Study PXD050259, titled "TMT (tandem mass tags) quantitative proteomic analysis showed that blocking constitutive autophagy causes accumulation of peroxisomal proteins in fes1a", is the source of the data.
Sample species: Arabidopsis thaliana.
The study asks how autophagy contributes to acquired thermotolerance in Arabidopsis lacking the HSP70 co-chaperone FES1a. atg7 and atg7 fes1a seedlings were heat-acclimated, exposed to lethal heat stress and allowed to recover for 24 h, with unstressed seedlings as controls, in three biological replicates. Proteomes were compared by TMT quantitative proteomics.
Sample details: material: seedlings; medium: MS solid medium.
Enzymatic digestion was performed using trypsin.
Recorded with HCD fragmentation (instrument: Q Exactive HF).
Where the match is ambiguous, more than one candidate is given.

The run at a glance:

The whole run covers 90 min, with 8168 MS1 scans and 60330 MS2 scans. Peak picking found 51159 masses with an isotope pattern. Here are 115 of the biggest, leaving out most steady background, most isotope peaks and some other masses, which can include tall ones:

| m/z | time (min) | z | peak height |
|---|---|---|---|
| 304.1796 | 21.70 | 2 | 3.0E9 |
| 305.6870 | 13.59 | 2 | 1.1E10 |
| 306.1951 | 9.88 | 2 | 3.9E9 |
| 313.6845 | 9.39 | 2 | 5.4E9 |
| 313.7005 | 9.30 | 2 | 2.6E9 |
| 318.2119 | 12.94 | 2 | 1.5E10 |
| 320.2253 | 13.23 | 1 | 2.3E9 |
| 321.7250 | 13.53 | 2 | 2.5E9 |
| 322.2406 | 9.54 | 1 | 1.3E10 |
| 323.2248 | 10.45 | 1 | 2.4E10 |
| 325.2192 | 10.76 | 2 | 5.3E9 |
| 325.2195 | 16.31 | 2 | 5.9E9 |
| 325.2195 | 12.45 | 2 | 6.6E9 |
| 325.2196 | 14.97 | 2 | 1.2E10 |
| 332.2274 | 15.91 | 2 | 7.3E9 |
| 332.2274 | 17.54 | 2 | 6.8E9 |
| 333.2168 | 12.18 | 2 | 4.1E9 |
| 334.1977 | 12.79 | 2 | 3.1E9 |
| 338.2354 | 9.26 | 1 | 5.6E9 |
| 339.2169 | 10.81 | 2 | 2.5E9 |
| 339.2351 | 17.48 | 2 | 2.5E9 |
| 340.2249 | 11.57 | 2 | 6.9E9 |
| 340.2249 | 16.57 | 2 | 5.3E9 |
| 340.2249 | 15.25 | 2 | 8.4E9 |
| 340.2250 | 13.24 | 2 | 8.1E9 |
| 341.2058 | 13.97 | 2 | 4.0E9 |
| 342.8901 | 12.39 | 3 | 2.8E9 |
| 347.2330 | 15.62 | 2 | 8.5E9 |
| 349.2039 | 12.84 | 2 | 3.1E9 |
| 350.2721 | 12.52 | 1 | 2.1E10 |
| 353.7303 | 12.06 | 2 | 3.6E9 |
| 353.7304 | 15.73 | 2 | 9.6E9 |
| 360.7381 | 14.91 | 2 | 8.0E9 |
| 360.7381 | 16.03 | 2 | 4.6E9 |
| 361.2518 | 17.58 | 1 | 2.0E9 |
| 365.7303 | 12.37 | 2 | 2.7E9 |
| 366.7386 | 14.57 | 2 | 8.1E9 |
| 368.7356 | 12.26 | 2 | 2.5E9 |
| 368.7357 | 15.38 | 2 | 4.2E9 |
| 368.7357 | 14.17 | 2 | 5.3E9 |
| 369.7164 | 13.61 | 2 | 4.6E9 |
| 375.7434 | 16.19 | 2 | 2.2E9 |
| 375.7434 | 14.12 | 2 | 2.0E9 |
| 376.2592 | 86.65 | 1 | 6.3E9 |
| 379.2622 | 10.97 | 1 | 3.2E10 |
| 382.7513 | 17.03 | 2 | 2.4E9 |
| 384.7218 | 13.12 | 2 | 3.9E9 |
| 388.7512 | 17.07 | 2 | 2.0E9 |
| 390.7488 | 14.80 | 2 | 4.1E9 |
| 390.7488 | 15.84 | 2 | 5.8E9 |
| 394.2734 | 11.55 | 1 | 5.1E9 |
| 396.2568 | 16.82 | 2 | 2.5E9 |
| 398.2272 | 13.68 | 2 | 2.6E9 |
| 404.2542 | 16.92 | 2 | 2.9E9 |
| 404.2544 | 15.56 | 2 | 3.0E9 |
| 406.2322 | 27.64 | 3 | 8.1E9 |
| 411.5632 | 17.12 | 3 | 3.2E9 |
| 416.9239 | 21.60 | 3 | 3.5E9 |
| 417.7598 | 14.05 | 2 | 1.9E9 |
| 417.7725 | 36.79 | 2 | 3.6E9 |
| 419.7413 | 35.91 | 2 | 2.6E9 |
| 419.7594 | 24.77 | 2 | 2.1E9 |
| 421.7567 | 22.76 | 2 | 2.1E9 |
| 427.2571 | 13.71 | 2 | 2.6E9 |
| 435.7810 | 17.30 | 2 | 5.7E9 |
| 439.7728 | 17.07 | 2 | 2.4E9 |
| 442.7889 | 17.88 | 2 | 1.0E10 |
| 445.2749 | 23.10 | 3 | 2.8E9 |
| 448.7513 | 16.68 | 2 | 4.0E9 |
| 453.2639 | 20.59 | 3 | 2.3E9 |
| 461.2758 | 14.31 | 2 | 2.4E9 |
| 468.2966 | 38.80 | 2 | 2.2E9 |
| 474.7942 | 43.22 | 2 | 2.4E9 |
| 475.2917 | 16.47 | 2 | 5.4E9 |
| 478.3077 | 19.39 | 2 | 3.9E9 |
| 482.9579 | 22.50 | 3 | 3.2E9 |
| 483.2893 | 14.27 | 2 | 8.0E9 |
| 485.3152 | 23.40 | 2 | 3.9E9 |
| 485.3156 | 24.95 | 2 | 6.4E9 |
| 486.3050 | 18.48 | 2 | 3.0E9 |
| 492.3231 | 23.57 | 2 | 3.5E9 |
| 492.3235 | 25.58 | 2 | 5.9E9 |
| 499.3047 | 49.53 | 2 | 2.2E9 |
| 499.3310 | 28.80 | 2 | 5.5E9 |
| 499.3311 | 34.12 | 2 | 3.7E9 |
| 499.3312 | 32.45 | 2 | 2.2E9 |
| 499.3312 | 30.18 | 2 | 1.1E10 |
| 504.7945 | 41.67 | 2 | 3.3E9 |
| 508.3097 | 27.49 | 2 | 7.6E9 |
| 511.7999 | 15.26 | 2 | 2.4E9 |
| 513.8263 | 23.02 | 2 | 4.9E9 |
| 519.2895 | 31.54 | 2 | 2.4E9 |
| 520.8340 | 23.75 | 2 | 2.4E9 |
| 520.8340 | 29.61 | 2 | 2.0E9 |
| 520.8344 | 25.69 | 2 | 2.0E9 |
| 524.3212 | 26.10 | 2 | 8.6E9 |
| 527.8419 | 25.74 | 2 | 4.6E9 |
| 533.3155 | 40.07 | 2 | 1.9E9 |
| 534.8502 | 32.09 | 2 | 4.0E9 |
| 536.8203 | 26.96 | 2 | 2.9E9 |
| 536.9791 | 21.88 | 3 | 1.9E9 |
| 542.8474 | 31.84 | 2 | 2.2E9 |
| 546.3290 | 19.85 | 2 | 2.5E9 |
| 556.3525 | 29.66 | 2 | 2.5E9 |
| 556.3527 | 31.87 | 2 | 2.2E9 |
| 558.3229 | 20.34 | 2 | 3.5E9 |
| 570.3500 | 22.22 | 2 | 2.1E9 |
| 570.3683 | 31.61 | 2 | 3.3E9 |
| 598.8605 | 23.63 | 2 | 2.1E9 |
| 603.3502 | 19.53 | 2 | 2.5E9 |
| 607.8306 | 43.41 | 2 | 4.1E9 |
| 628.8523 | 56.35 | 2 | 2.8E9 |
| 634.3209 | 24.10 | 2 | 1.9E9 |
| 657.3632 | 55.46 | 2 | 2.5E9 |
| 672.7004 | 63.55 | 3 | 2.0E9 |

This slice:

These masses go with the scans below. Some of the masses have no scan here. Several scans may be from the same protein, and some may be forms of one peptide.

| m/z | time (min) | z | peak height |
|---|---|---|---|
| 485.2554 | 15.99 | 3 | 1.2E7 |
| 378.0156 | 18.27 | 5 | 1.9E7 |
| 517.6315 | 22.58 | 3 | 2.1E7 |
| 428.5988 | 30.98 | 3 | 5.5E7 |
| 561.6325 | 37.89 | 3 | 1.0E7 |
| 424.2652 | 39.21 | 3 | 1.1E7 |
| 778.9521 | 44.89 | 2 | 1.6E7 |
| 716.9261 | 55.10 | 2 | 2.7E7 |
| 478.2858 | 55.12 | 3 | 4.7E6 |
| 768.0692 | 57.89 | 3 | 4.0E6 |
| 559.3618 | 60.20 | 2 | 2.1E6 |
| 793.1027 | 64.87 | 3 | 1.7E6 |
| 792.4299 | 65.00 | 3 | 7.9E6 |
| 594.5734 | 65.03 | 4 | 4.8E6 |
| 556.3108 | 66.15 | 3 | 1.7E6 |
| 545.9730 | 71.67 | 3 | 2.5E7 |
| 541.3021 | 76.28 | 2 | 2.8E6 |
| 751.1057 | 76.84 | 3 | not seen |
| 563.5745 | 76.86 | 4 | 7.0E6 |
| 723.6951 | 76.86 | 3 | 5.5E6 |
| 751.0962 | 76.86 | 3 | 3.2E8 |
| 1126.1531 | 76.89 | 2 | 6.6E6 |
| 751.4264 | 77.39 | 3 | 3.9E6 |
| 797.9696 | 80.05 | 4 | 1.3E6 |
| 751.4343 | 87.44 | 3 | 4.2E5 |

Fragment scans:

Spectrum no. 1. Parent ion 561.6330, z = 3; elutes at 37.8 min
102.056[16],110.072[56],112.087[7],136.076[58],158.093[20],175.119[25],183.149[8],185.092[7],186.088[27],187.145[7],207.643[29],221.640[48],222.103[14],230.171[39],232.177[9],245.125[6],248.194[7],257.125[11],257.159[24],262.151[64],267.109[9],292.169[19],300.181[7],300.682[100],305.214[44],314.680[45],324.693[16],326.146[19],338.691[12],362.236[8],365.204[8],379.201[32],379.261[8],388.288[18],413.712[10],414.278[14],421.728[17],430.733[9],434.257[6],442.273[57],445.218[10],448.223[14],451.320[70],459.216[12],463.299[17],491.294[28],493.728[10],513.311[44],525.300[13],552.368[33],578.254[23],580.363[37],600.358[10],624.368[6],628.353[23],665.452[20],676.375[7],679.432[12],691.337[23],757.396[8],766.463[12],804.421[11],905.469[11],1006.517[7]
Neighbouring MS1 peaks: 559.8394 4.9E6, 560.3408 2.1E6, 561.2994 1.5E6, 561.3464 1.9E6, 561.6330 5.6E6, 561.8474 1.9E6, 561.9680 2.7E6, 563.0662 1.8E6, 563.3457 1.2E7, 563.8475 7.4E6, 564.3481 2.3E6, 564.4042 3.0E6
Leading candidate: [+304.2071]-WHEC[+57.0215]SVEK[+304.2071]
Match confidence: 0.98
Identified fragments:
imm E: 102.056
imm H: 110.072
cleaved tag: 305.214
b2(2+): 314.680
b3(2+): 379.201
y1: 451.320
b4(2+): 459.216
a1: 463.299
b1: 491.294
b5-18(2+): 493.728
y2: 580.363
a2: 600.358
b2: 628.353
y3: 679.432
b3: 757.396
y4: 766.463

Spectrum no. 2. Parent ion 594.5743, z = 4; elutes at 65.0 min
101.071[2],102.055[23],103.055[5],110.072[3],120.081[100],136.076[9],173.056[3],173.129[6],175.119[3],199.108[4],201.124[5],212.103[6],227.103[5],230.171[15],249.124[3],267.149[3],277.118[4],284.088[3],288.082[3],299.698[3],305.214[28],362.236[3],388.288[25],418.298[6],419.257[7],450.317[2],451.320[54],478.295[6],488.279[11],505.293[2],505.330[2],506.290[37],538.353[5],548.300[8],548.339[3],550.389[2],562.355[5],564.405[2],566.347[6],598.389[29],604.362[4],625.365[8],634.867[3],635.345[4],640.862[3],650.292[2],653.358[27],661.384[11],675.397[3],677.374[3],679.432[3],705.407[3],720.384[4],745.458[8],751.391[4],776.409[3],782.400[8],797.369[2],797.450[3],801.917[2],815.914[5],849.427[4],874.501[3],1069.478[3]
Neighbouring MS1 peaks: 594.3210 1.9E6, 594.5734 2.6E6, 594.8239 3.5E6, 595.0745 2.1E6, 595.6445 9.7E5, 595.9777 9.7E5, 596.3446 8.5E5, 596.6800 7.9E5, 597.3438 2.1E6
Leading candidate: [+304.2071]-GGSFEGDDK[+304.2071]EFFK[+304.2071]
Match confidence: 0.99
Identified fragments:
imm E: 102.055
imm F: 120.081
internal GD: 173.056
internal FE-28: 249.124
internal FE: 277.118
internal GDD: 288.082
y2(2+): 299.698
cleaved tag: 305.214
b1: 362.236
b2: 419.257
y1: 451.320
a3: 478.295
b3-18: 488.279
b3: 506.290
internal DK[+304.2071]: 548.339
internal K[+304.2071]E: 562.355
y2: 598.389
a4: 625.365
b4-18: 635.345
b4: 653.358
internal GDDK[+304.2071]: 720.384
y3: 745.458
b9(2+): 751.391
b5: 782.400
y8(2+): 797.450
b10(2+): 815.914
y4: 874.501
b8: 1069.478

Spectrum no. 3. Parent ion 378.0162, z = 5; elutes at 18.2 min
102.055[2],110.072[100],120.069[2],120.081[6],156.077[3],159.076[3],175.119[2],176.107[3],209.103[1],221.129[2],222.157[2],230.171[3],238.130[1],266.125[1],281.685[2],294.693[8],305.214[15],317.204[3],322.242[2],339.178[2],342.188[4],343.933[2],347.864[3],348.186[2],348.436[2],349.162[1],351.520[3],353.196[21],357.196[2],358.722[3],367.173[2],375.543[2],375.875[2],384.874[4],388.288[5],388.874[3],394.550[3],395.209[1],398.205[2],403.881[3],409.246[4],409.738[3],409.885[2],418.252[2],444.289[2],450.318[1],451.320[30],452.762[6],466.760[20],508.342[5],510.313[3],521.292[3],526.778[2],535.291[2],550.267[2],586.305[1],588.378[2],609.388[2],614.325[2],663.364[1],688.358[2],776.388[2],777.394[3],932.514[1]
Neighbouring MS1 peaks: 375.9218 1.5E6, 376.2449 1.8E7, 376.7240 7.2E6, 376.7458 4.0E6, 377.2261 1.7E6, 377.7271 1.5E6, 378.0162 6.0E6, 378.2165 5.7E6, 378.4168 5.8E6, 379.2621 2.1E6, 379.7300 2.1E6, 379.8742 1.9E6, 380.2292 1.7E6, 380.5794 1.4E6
Leading candidate: [+304.2071]-REDLNHTGAHK[+304.2071]
Match confidence: 0.99
Identified fragments:
imm E: 102.055
imm H: 110.072
internal TG: 159.076
internal AH: 209.103
internal GAH: 266.125
y2(2+): 294.693
cleaved tag: 305.214
b3(2+): 353.196
b6(3+): 357.196
y4(2+): 358.722
internal HTGA: 367.173
y5(2+): 409.246
b4(2+): 409.738
b8(3+): 409.885
y1: 451.320
b5(2+): 466.760
b6-17(2+): 526.778
b6(2+): 535.291
y2: 588.378
b8(2+): 614.325
b3-17: 688.358
b5: 932.514

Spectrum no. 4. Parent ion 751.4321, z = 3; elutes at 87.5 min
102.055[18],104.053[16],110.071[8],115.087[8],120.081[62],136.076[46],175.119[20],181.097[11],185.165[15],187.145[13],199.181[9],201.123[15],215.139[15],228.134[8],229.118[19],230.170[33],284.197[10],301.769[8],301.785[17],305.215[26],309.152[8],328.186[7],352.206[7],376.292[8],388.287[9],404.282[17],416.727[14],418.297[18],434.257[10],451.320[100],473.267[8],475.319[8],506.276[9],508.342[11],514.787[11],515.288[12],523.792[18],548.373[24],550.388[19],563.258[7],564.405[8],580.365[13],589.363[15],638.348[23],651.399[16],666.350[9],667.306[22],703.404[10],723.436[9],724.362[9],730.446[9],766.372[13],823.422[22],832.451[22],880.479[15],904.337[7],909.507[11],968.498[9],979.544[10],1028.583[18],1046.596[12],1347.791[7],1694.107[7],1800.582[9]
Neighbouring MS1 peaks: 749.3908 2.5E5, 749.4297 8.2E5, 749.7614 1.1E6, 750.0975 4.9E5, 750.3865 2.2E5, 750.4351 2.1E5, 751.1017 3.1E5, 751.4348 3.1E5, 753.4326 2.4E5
Leading candidate: [+304.2071]-IGNNEITILVNDAEK[+304.2071] as its M+1 isotope
Match confidence: 0.99
Identified fragments:
imm E: 102.055
cleaved tag: 305.215
b1: 418.297
y1: 451.320
b2: 475.319
y2: 580.365
b3: 589.363
y3: 651.399
b4: 703.404
b5: 832.451
y5: 880.479
y6: 979.544
b7-18: 1028.583
b7: 1046.596

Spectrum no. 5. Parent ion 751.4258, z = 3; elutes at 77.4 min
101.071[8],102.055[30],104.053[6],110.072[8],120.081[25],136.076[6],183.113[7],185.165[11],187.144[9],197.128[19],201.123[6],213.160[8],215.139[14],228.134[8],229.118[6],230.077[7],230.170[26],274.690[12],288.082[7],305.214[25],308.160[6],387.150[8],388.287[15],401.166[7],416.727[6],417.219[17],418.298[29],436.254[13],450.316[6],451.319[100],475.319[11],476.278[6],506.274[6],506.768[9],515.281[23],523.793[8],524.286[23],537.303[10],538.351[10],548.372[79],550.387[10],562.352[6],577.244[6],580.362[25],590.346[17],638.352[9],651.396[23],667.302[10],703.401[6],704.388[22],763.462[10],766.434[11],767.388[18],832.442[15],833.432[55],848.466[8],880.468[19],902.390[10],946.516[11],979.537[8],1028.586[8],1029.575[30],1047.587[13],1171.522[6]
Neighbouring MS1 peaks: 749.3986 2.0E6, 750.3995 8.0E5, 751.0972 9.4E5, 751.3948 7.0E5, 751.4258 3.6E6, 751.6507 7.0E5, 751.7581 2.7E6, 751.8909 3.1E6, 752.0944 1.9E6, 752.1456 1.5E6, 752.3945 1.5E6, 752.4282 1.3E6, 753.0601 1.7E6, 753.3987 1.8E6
Leading candidate: [+304.2071]-IGN[+0.9840]NEITILVNDAEK[+304.2071]
Match confidence: 0.95
Identified fragments:
imm E: 102.055
cleaved tag: 305.214
b1: 418.298
y1: 451.319
b2: 475.319
a3: 562.352
y2: 580.362
b3: 590.346
y3: 651.396
b4: 704.388
b5: 833.432
y5: 880.468
b6: 946.516
y6: 979.537

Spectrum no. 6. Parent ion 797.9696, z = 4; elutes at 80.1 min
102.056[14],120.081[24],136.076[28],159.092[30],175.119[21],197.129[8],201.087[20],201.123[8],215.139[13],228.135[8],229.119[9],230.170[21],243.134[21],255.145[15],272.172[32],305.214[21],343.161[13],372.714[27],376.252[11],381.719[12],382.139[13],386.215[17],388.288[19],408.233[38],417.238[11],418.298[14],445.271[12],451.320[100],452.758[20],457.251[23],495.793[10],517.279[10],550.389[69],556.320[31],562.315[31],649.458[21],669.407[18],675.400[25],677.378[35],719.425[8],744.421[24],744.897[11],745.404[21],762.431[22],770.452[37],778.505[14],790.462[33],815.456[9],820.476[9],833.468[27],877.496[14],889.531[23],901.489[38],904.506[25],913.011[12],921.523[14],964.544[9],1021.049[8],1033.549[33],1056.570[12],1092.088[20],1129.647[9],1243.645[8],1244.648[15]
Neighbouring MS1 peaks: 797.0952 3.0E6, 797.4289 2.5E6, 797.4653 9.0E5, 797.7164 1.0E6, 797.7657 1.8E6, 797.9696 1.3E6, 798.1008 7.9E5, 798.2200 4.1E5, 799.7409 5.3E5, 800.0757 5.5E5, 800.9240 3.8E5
Leading candidate: [+304.2071]-LGDSLSSM[+15.9949]IQVTK[+304.2071]ELRLIEK[+304.2071]
Match confidence: 0.65
Identified fragments:
imm E: 102.056
cleaved tag: 305.214
b1: 418.298
y1: 451.320
b4: 677.378
b5: 790.462
b6: 877.496
Apparently also in the isolation window: [+304.2071]-AGELSAAEIDNLMTIVANPR [z=3] - y1 175.119, y2 272.172, y3 386.215, y4 457.251, y5 556.320, b3 562.315, y6 669.407, b4 675.400, b5 762.431, y7 770.452, b6 833.468, y8 901.489, b7 904.506, b8 1033.549, y11 1243.645

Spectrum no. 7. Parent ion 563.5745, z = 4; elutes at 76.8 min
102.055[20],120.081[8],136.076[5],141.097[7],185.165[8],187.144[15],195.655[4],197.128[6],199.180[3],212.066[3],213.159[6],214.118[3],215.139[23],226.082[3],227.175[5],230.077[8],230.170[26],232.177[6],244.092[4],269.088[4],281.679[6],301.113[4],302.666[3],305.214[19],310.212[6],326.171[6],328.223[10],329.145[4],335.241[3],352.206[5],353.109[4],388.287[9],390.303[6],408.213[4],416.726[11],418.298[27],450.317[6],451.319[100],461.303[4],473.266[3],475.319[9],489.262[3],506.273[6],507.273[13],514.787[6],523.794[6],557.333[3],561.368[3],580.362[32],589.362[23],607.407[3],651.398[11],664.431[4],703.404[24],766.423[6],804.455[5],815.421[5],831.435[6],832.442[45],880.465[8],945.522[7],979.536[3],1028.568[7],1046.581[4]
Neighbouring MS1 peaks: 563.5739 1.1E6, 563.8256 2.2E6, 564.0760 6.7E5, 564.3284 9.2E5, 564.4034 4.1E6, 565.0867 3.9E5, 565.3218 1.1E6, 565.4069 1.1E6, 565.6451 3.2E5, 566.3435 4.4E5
Compared with scan 5, this peptide measures about 0.99 Da lighter. Recurring here: that scan's b1, b2, y1, y2, y3, y5 and y6. Moved by the same mass: scan 5's b3 to 589.362, b4 to 703.404, b5 to 832.442, b6 to 945.522.
Leading candidate: [+304.2071]-IGNNEITILVNDAEK[+304.2071]
Match confidence: 0.99
Identified fragments:
imm E: 102.055
internal LV-28: 185.165
internal IT-28: 187.144
internal IT-18: 197.128
internal IL-28: 199.180
internal LV: 213.159
internal VN: 214.118
internal IT: 215.139
internal NE-18: 226.082
internal IL: 227.175
internal ND: 230.077
internal NE: 244.092
y2-18(2+): 281.679
internal NDA: 301.113
cleaved tag: 305.214
internal ITI-18: 310.212
internal ITI: 328.223
internal VND: 329.145
a1: 390.303
b1: 418.298
y1: 451.319
b2: 475.319
a3: 561.368
y2: 580.362
b3: 589.362
y3: 651.398
b4: 703.404
y4: 766.423
a5: 804.455
b5-17: 815.421
b5: 832.442
y5: 880.465
b6: 945.522
y6: 979.536
b7-18: 1028.568
b7: 1046.581

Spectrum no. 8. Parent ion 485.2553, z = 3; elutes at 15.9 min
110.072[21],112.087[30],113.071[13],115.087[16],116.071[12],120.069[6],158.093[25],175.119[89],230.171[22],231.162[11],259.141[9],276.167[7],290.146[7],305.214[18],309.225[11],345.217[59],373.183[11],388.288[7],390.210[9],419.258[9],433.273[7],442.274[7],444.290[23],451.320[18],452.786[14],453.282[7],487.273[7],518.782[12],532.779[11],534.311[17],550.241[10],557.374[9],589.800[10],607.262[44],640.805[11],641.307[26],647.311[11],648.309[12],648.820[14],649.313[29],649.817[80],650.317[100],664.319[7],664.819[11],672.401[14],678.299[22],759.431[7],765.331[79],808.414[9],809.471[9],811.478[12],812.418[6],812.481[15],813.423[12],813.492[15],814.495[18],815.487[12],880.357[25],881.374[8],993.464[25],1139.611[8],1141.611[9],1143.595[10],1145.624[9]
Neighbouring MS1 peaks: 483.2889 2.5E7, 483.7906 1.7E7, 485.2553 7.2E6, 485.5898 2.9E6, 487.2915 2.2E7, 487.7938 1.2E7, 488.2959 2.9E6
Leading candidate: [+304.2071]-RLDSAGC[+57.0215]NTR
Match confidence: 0.99
Identified fragments:
imm R-17: 112.087
y1-17: 158.093
y1: 175.119
b1(2+): 231.162
y2-17: 259.141
y2: 276.167
cleaved tag: 305.214
b3(2+): 345.217
y3-17: 373.183
y3: 390.210
b7(2+): 532.779
y4: 550.241
b2-17: 557.374
b8(2+): 589.800
y5: 607.262
b3-17: 672.401
y6: 678.299
b4-17: 759.431
y7: 765.331
y8: 880.357

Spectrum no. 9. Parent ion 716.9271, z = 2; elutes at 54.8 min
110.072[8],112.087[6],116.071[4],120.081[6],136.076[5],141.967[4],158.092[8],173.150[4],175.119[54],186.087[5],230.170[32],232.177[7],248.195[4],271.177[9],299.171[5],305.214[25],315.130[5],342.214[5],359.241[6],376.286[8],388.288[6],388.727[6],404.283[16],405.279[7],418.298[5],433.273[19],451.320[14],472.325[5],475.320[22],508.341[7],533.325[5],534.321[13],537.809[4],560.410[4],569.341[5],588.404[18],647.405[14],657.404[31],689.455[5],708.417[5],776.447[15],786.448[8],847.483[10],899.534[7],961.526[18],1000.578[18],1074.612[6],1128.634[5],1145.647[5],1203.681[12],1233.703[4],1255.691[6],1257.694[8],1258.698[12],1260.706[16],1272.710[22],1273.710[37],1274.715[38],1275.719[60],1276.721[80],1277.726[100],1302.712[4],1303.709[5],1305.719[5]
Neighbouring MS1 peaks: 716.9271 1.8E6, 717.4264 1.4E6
Leading candidate: [+304.2071]-QTIEANLALR
Match confidence: 0.99
Identified fragments:
imm R-17: 112.087
y1-17: 158.092
y1: 175.119
y2-17: 271.177
internal ANL: 299.171
cleaved tag: 305.214
internal EAN: 315.130
y3-17: 342.214
y3: 359.241
a1: 405.279
b1: 433.273
y4: 472.325
b2: 534.321
y5-17: 569.341
b3: 647.405
y6: 657.404
precursor-17(2+): 708.417
b4: 776.447
y7: 786.448
b5: 847.483
y8: 899.534
b6: 961.526
y9: 1000.578
b7: 1074.612
b8: 1145.647

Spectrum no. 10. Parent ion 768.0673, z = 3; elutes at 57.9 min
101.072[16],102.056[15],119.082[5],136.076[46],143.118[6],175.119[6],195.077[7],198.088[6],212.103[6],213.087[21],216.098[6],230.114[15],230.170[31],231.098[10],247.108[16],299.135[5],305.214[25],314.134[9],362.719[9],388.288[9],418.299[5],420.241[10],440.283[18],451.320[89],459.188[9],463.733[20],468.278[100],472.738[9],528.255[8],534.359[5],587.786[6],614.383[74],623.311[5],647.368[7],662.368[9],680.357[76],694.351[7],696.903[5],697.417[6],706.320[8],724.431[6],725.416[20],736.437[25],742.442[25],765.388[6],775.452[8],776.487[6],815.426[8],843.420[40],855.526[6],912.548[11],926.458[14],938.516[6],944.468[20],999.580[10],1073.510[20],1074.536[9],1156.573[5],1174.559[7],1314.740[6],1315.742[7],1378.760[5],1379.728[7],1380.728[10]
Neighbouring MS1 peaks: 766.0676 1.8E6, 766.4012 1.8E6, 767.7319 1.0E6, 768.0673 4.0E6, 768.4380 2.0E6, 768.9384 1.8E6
Leading candidate: [+304.2071]-YPDYTETQSGLQYK[+304.2071] as its M+1 isotope
Match confidence: 0.95
Identified fragments:
imm Q: 101.072
imm E: 102.056
imm Y: 136.076
internal QS-18: 198.088
internal TQ-18: 212.103
internal PD: 213.087
internal QS: 216.098
internal TQ: 230.114
internal TE: 231.098
cleaved tag: 305.214
a1: 440.283
y1: 451.320
b1: 468.278
y2: 614.383
b3: 680.357
y3-18: 724.431
y3-17: 725.416
y3: 742.442
a4: 815.426
b4: 843.420
y4: 855.526
y5: 912.548
b5-18: 926.458
b5: 944.468
y6: 999.580
b6: 1073.510
b7: 1174.559

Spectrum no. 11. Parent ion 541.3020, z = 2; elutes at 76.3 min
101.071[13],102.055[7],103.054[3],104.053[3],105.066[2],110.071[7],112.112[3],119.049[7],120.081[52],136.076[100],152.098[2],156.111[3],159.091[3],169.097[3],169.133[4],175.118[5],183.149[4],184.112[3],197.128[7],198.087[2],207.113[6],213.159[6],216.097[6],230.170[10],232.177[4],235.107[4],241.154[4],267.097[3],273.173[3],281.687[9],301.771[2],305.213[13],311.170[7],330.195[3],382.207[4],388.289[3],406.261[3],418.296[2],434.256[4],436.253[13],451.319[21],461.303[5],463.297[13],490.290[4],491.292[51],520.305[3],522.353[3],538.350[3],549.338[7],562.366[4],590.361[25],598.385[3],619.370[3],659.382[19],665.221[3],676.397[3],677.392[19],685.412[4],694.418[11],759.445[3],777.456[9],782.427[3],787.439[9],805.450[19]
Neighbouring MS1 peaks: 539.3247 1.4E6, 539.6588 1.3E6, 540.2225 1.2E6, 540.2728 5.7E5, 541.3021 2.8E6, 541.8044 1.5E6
Leading candidate: unidentified

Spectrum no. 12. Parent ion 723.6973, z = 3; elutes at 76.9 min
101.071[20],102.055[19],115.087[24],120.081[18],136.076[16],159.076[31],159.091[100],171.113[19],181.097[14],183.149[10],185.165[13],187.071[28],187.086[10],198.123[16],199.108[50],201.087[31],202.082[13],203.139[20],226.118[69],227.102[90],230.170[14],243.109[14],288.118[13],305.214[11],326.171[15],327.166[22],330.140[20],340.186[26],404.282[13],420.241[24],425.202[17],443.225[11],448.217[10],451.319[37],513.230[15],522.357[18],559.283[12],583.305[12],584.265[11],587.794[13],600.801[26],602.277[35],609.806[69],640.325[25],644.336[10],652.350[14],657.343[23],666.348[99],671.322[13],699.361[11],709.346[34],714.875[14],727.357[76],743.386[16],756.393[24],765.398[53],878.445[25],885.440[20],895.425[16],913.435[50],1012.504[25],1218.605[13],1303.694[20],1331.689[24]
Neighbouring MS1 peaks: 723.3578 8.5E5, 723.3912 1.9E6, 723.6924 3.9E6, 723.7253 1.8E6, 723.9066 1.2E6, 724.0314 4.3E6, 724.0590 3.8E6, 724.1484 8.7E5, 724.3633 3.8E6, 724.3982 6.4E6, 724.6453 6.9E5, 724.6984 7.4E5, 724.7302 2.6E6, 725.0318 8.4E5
Leading candidate: [+304.2071]-DYGSWVSNQLIPQTGEA
Match confidence: 0.90
Identified fragments:
imm Q: 101.071
imm E: 102.055
imm Y: 136.076
imm W: 159.091
y2-18: 201.087
internal TGE: 288.118
cleaved tag: 305.214
internal PQT: 327.166
internal SNQ: 330.140
b1: 420.241
internal SNQL: 443.225
internal PQTGE: 513.230
b2: 583.305
y6-18: 584.265
y6: 602.277
b3: 640.325
a4: 699.361
b4-18: 709.346
b4: 727.357
a5: 885.440
b5-18: 895.425
b5: 913.435
b6: 1012.504

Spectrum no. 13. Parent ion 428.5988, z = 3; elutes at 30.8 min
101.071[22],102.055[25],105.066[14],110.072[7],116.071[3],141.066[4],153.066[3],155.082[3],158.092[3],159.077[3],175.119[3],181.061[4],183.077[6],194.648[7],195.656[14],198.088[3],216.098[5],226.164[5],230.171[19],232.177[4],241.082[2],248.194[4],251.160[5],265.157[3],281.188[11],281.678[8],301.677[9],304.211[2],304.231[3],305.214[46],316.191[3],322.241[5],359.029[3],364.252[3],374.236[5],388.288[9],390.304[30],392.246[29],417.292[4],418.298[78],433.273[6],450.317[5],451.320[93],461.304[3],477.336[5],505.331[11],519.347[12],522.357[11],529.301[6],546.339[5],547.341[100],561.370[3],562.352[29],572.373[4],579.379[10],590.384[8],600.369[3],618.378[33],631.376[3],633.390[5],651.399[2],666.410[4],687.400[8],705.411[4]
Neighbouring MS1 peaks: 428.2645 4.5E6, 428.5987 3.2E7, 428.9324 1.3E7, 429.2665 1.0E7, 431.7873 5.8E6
Leading candidate: no peptide assigned

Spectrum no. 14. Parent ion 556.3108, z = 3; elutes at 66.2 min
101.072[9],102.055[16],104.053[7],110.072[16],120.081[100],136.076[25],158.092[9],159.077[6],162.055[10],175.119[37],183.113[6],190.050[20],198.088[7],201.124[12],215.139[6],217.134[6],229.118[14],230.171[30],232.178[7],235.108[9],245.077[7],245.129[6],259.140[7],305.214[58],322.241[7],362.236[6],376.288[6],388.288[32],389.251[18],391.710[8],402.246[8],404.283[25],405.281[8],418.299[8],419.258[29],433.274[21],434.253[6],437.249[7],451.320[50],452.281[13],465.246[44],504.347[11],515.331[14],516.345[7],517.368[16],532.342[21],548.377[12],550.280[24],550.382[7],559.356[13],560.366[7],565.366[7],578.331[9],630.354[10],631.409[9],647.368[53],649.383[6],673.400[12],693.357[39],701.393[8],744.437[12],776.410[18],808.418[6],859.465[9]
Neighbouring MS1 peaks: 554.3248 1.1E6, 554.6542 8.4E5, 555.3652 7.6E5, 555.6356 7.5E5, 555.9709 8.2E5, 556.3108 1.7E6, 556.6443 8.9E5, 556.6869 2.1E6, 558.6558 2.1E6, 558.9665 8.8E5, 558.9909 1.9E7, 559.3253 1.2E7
Leading candidate: [+304.2071]-C[+57.0215]IDLDANGIITR as its M+2 isotope
Match confidence: 0.90
Identified fragments:
y1-17: 158.092
y1: 175.119
y2-17: 259.140
cleaved tag: 305.214
y3: 389.251
a1: 437.249
b1: 465.246
y5: 559.356
b2: 578.331
y6: 673.400
b3: 693.357
y7: 744.437
y8: 859.465

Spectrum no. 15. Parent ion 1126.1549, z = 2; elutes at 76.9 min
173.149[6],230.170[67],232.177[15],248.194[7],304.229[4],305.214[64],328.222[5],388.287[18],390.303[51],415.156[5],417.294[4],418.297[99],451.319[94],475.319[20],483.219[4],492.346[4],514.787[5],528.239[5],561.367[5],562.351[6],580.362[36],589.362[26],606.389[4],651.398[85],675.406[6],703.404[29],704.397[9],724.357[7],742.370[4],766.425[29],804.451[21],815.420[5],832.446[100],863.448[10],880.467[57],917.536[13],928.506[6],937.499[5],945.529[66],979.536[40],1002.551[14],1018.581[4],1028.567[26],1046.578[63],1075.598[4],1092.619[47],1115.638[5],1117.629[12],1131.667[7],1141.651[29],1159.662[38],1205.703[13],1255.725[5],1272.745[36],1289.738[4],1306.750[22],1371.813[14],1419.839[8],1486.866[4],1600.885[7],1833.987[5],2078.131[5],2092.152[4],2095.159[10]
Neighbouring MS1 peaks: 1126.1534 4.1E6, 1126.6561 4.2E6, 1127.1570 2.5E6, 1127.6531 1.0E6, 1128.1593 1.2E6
Same neutral mass as scan 7, at another charge and at about the same time. Recurring here: scan 7's b6, b7, y1, y2, y3, y4, y5 and y6.
Leading candidate: [+304.2071]-IGNNEITILVNDAEK[+304.2071]
Match confidence: 0.90
Identified fragments:
cleaved tag: 305.214
internal ITI: 328.222
a1: 390.303
internal GNNE: 415.156
b1: 418.297
y1: 451.319
b2: 475.319
a3: 561.367
y2-18: 562.351
y2: 580.362
b3: 589.362
y3: 651.398
a4: 675.406
b4: 703.404
y4: 766.425
a5: 804.451
b5-17: 815.420
b5: 832.446
y5-17: 863.448
y5: 880.467
a6: 917.536
b6-17: 928.506
b6: 945.529
y6: 979.536
a7: 1018.581
b7-18: 1028.567
b7: 1046.578
y7-17: 1075.598
y7: 1092.619
precursor-17(2+): 1117.629
a8: 1131.667
b8-18: 1141.651
b8: 1159.662
y8: 1205.703
b9-17: 1255.725
b9: 1272.745
y9: 1306.750
b10: 1371.813
y10: 1419.839
b12: 1600.885
y14: 1833.987

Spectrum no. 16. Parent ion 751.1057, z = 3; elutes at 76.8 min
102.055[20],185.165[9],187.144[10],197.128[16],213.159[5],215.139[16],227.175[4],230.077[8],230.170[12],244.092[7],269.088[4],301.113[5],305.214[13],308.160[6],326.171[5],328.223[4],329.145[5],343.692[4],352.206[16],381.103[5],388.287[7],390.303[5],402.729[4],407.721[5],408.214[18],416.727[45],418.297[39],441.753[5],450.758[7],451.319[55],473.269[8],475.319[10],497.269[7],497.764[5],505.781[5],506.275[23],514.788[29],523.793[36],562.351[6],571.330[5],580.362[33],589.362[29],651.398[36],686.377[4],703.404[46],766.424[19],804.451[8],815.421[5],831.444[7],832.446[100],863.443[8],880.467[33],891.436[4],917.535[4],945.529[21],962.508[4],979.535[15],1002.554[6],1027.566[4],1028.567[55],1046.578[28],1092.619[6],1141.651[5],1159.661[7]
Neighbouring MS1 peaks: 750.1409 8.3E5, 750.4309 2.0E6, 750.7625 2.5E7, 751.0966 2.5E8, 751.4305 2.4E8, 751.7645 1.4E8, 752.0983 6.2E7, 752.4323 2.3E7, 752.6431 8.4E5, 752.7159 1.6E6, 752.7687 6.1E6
Same neutral mass as scan 15, in a different charge state and at about the same time. Shared peaks include scan 15's b8, y1, y2, y3, y4, y5, y6 and y7.
Leading candidate: [+304.2071]-IGNNEITILVNDAEK[+304.2071]
Match confidence: 0.90
Identified fragments:
imm E: 102.055
internal LV-28: 185.165
internal IT-28: 187.144
internal IT-18: 197.128
internal LV: 213.159
internal IT: 215.139
internal IL: 227.175
internal ND: 230.077
internal NE: 244.092
internal NDA: 301.113
cleaved tag: 305.214
internal ITI: 328.223
internal VND: 329.145
a1: 390.303
b1: 418.297
y1: 451.319
b2: 475.319
y2-18: 562.351
y2: 580.362
b3: 589.362
y3: 651.398
b4-17: 686.377
b4: 703.404
y4: 766.424
a5: 804.451
b5-17: 815.421
b5: 832.446
y5-17: 863.443
y5: 880.467
a6: 917.535
b6: 945.529
y6-17: 962.508
y6: 979.535
b7-18: 1028.567
b7: 1046.578
y7: 1092.619
b8-18: 1141.651
b8: 1159.661

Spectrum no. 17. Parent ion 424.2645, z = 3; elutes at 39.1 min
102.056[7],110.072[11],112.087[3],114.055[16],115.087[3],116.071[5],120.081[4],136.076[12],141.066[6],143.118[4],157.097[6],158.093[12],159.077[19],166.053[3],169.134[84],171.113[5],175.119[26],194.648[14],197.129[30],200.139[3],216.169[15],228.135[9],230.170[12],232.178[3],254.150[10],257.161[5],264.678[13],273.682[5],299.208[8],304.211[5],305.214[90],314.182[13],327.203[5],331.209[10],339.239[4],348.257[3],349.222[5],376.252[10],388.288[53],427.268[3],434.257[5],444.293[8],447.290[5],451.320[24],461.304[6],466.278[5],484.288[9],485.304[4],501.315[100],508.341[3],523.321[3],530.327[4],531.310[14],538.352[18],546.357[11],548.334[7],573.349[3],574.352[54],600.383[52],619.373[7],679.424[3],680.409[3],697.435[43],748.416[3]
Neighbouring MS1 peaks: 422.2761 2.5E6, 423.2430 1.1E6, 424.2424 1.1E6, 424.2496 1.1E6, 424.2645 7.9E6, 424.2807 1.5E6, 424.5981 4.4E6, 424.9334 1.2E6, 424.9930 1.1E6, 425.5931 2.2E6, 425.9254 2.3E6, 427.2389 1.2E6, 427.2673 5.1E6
Leading candidate: unassigned

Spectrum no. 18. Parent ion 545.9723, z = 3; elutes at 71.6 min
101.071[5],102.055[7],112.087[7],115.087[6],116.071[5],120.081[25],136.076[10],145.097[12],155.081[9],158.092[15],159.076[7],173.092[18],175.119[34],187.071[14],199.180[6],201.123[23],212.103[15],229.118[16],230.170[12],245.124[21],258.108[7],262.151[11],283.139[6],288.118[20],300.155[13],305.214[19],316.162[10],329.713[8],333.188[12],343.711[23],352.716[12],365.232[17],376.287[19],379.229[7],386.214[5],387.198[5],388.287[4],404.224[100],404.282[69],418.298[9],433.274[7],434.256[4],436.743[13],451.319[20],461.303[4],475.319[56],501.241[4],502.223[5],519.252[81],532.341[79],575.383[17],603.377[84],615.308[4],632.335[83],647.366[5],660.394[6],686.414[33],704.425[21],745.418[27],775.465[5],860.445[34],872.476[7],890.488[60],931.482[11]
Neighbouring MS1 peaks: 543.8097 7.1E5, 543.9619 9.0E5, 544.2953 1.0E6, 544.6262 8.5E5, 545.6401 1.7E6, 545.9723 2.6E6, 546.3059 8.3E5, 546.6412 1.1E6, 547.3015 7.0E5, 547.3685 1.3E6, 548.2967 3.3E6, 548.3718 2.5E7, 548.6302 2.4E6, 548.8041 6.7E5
Leading candidate: [+304.2071]-VAGATADILDAASR as its M+1 isotope
Match confidence: 0.90
Identified fragments:
imm R-17: 112.087
internal AT-28: 145.097
internal AT-18: 155.081
y1-17: 158.092
internal AS: 159.076
internal AT: 173.092
y1: 175.119
internal AD: 187.071
internal DI-28: 201.123
internal DI: 229.118
y2-17: 245.124
internal DAA: 258.108
y2: 262.151
internal TAD: 288.118
internal ADI: 300.155
cleaved tag: 305.214
y3-17: 316.162
y3: 333.188
a1: 376.287
y4-18: 386.214
y4-17: 387.198
y4: 404.224
b1: 404.282
b2: 475.319
y5-18: 501.241
y5-17: 502.223
y5: 519.252
b3: 532.341
a4: 575.383
b4: 603.377
y6-17: 615.308
y6: 632.335
b5-18: 686.414
b5: 704.425
y7: 745.418
b6: 775.465
y8: 860.445
b7-18: 872.476
b7: 890.488
y9: 931.482

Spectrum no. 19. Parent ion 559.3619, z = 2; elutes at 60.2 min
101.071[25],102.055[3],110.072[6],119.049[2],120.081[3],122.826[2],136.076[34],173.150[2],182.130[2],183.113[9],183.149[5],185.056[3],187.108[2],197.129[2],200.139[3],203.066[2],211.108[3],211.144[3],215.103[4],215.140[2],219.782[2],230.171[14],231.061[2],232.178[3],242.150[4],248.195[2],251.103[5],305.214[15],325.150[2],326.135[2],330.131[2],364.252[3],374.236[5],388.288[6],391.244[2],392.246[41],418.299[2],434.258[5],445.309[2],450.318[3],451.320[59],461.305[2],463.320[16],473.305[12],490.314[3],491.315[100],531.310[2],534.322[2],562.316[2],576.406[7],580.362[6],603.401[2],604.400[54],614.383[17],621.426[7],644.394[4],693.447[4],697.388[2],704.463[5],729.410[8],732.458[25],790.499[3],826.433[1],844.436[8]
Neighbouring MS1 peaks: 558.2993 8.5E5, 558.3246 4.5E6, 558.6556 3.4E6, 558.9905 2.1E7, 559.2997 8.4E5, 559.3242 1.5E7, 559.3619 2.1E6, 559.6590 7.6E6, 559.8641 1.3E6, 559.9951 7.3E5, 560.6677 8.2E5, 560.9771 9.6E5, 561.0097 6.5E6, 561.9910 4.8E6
Leading candidate: no confident match

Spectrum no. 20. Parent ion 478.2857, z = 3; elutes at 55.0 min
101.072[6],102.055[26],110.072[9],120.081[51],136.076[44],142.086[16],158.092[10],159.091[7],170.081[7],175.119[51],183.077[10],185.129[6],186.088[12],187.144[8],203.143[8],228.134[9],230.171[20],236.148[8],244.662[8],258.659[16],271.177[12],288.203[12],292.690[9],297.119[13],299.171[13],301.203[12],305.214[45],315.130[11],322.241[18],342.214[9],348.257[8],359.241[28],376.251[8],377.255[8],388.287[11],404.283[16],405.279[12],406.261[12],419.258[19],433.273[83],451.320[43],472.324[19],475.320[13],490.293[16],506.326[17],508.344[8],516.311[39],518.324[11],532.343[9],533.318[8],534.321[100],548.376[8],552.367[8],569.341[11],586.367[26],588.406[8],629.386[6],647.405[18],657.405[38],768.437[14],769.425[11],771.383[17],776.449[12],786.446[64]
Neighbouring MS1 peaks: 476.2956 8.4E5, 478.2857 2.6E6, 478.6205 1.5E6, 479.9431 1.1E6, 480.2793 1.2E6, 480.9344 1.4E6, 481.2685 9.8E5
Same neutral mass as scan 9, in a different charge state and at about the same time. Shared peaks include scan 9's b2, b3, b4, y1, y3, y4, y6 and y7.
Leading candidate: [+304.2071]-QTIEANLALR
Match confidence: 0.99
Identified fragments:
imm Q: 101.072
imm E: 102.055
y1-17: 158.092
y1: 175.119
internal LA: 185.129
internal AN: 186.088
internal NL: 228.134
y2-17: 271.177
y2: 288.203
internal EAN-18: 297.119
internal ANL: 299.171
cleaved tag: 305.214
internal EAN: 315.130
y3-17: 342.214
y3: 359.241
a1: 405.279
b1: 433.273
y4: 472.324
a2: 506.326
b2-18: 516.311
b2: 534.321
y5-17: 569.341
y5: 586.367
b3: 647.405
y6: 657.405
y7-18: 768.437
y7-17: 769.425
b4: 776.449
y7: 786.446

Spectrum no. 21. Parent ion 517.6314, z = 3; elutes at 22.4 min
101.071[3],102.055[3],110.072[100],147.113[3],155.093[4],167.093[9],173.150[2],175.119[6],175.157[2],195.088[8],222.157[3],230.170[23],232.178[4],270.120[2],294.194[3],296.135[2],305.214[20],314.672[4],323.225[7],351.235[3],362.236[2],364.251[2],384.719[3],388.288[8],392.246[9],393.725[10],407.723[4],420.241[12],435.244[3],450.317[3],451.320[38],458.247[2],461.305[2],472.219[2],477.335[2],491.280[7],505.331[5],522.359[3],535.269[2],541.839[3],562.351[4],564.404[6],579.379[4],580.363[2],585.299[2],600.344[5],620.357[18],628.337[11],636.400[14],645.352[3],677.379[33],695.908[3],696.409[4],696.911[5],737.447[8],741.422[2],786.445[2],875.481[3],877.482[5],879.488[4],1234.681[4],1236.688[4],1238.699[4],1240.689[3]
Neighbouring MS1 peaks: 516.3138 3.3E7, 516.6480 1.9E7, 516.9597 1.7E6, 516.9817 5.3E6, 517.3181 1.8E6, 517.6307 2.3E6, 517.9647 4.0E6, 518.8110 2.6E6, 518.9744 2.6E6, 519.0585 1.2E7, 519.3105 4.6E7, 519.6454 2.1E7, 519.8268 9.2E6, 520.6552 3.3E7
Leading candidate: [+304.2071]-SIN[+0.9840]GHTGQK[+304.2071]
Match confidence: 0.99
Identified fragments:
imm Q: 101.071
imm H: 110.072
internal GH-28: 167.093
internal GH: 195.088
internal GHT: 296.135
cleaved tag: 305.214
a1: 364.251
b1: 392.246
b5(2+): 407.723
y1: 451.320
b6(2+): 458.247
a2: 477.335
b2: 505.331
y2-17: 562.351
y2: 579.379
b3: 620.357
y3: 636.400
b4: 677.379
y4: 737.447

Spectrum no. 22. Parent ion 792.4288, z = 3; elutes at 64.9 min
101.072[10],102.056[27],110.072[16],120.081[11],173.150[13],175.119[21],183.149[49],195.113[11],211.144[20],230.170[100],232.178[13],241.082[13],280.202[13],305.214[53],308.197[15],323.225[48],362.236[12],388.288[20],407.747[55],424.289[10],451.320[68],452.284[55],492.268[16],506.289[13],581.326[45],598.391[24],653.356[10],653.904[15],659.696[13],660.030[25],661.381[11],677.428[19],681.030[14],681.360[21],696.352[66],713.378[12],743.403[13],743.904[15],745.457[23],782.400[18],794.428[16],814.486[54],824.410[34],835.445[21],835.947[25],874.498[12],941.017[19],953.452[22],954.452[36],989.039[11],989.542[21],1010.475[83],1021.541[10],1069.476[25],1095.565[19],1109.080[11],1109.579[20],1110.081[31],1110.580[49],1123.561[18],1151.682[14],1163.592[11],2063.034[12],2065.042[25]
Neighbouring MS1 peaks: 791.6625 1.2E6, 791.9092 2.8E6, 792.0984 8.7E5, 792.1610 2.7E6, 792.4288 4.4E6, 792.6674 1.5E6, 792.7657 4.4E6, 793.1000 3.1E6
Same neutral mass as scan 2, at another charge and at about the same time. Recurring here: scan 2's b3, b4, b5, b8, y1, y2, y3 and y4.
Leading candidate: [+304.2071]-GGSFEGDDK[+304.2071]EFFK[+304.2071]
Match confidence: 0.99
Identified fragments:
imm E: 102.056
imm F: 120.081
cleaved tag: 305.214
b1: 362.236
y1: 451.320
b3: 506.289
y2: 598.391
b4: 653.356
y5(2+): 653.904
y3: 745.457
b5: 782.400
y4: 874.498
b7: 954.452
b8: 1069.476

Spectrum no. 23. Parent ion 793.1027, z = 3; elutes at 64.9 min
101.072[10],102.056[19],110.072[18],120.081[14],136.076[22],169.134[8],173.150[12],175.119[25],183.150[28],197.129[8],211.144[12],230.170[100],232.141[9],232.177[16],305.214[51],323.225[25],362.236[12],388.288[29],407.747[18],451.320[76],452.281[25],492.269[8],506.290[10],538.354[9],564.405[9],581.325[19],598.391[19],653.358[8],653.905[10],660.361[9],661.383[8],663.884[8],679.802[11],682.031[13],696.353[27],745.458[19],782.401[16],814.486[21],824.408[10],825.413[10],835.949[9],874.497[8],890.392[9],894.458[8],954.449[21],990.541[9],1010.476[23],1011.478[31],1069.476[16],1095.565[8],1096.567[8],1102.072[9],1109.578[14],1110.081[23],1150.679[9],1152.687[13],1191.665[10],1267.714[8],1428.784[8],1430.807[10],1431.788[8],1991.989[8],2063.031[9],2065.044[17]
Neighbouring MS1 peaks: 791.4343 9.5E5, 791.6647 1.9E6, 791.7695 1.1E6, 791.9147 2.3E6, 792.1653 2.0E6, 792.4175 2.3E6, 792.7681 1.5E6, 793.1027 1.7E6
Leading candidate: [+304.2071]-GGSFEGDDK[+304.2071]EFFK[+304.2071] as its M+2 isotope
Match confidence: 0.99
Identified fragments:
imm E: 102.056
imm F: 120.081
cleaved tag: 305.214
b1: 362.236
y1: 451.320
b3: 506.290
y2: 598.391
b4: 653.358
y5(2+): 653.905
y3: 745.458
b5: 782.401
y4: 874.497
b7: 954.449
b8: 1069.476

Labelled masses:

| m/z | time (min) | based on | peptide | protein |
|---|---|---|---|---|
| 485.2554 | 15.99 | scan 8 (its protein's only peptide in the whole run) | [+304.2071]-RLDSAGC[+57.0215]NTR | APF2 (rests on one peptide) |
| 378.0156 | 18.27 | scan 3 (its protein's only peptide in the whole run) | [+304.2071]-REDLNHTGAHK[+304.2071] | TSB1 (or a close relative) (rests on one peptide) |
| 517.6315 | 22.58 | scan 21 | [+304.2071]-SIN[+0.9840]GHTGQK[+304.2071] | APK1 |
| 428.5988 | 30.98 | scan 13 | unknown | - |
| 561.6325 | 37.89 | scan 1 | [+304.2071]-WHEC[+57.0215]SVEK[+304.2071] | APK1 |
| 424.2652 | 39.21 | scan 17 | unknown | - |
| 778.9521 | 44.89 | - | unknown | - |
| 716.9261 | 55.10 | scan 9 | [+304.2071]-QTIEANLALR | atpE |
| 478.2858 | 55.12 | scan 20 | [+304.2071]-QTIEANLALR | atpE |
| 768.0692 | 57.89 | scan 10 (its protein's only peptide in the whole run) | [+304.2071]-YPDYTETQSGLQYK[+304.2071] as its M+1 isotope | FKBP19 (rests on one peptide) |
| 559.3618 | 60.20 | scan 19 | unknown | - |
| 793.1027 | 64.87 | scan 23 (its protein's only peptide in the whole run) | [+304.2071]-GGSFEGDDK[+304.2071]EFFK[+304.2071] as its M+2 isotope | FKBP19 (rests on one peptide) |
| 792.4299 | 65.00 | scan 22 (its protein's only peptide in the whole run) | [+304.2071]-GGSFEGDDK[+304.2071]EFFK[+304.2071] | FKBP19 (rests on one peptide) |
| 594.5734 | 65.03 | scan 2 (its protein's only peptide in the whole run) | [+304.2071]-GGSFEGDDK[+304.2071]EFFK[+304.2071] | FKBP19 (rests on one peptide) |
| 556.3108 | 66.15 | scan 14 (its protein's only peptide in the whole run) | [+304.2071]-C[+57.0215]IDLDANGIITR as its M+2 isotope | B''BETA (or a close relative) (rests on one peptide) |
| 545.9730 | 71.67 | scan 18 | [+304.2071]-VAGATADILDAASR as its M+1 isotope | NRP1 |
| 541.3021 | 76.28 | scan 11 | unknown | - |
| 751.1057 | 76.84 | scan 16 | [+304.2071]-IGNNEITILVNDAEK[+304.2071] | atpE |
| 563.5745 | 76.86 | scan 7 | [+304.2071]-IGNNEITILVNDAEK[+304.2071] | atpE |
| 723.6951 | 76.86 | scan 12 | [+304.2071]-DYGSWVSNQLIPQTGEA | COX2 |
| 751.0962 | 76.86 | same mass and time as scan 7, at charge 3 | [+304.2071]-IGNNEITILVNDAEK[+304.2071] | atpE |
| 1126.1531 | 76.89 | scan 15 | [+304.2071]-IGNNEITILVNDAEK[+304.2071] | atpE |
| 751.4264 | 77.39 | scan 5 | [+304.2071]-IGN[+0.9840]NEITILVNDAEK[+304.2071] | atpE |
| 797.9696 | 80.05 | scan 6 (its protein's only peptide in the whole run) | [+304.2071]-LGDSLSSM[+15.9949]IQVTK[+304.2071]ELRLIEK[+304.2071] (uncertain) | Protein kinase domain-containing protein (A0A178VH35), if the peptide is right (rests on one peptide) |
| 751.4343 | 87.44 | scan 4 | [+304.2071]-IGNNEITILVNDAEK[+304.2071] as its M+1 isotope | atpE |

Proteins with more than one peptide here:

- Scans 1 and 21: 2 peptides of Adenylyl-sulfate kinase 1, chloroplastic (APK1, Q43295). These scans cover residues 60-68 and 83-90 of its 276 residues.
- Scans 2, 10, 22 and 23: 2 peptides of Peptidyl-prolyl cis-trans isomerase FKBP19, chloroplastic (FKBP19, Q9LYR5). These scans cover residues 109-122 and 162-174 of its 256 residues.
- Scans 4, 5, 7, 9, 15, 16 and 20: 2 peptides of ATP synthase epsilon chain, chloroplastic (atpE, P09468). These scans cover residues 69-83 and 111-120 of its 132 residues.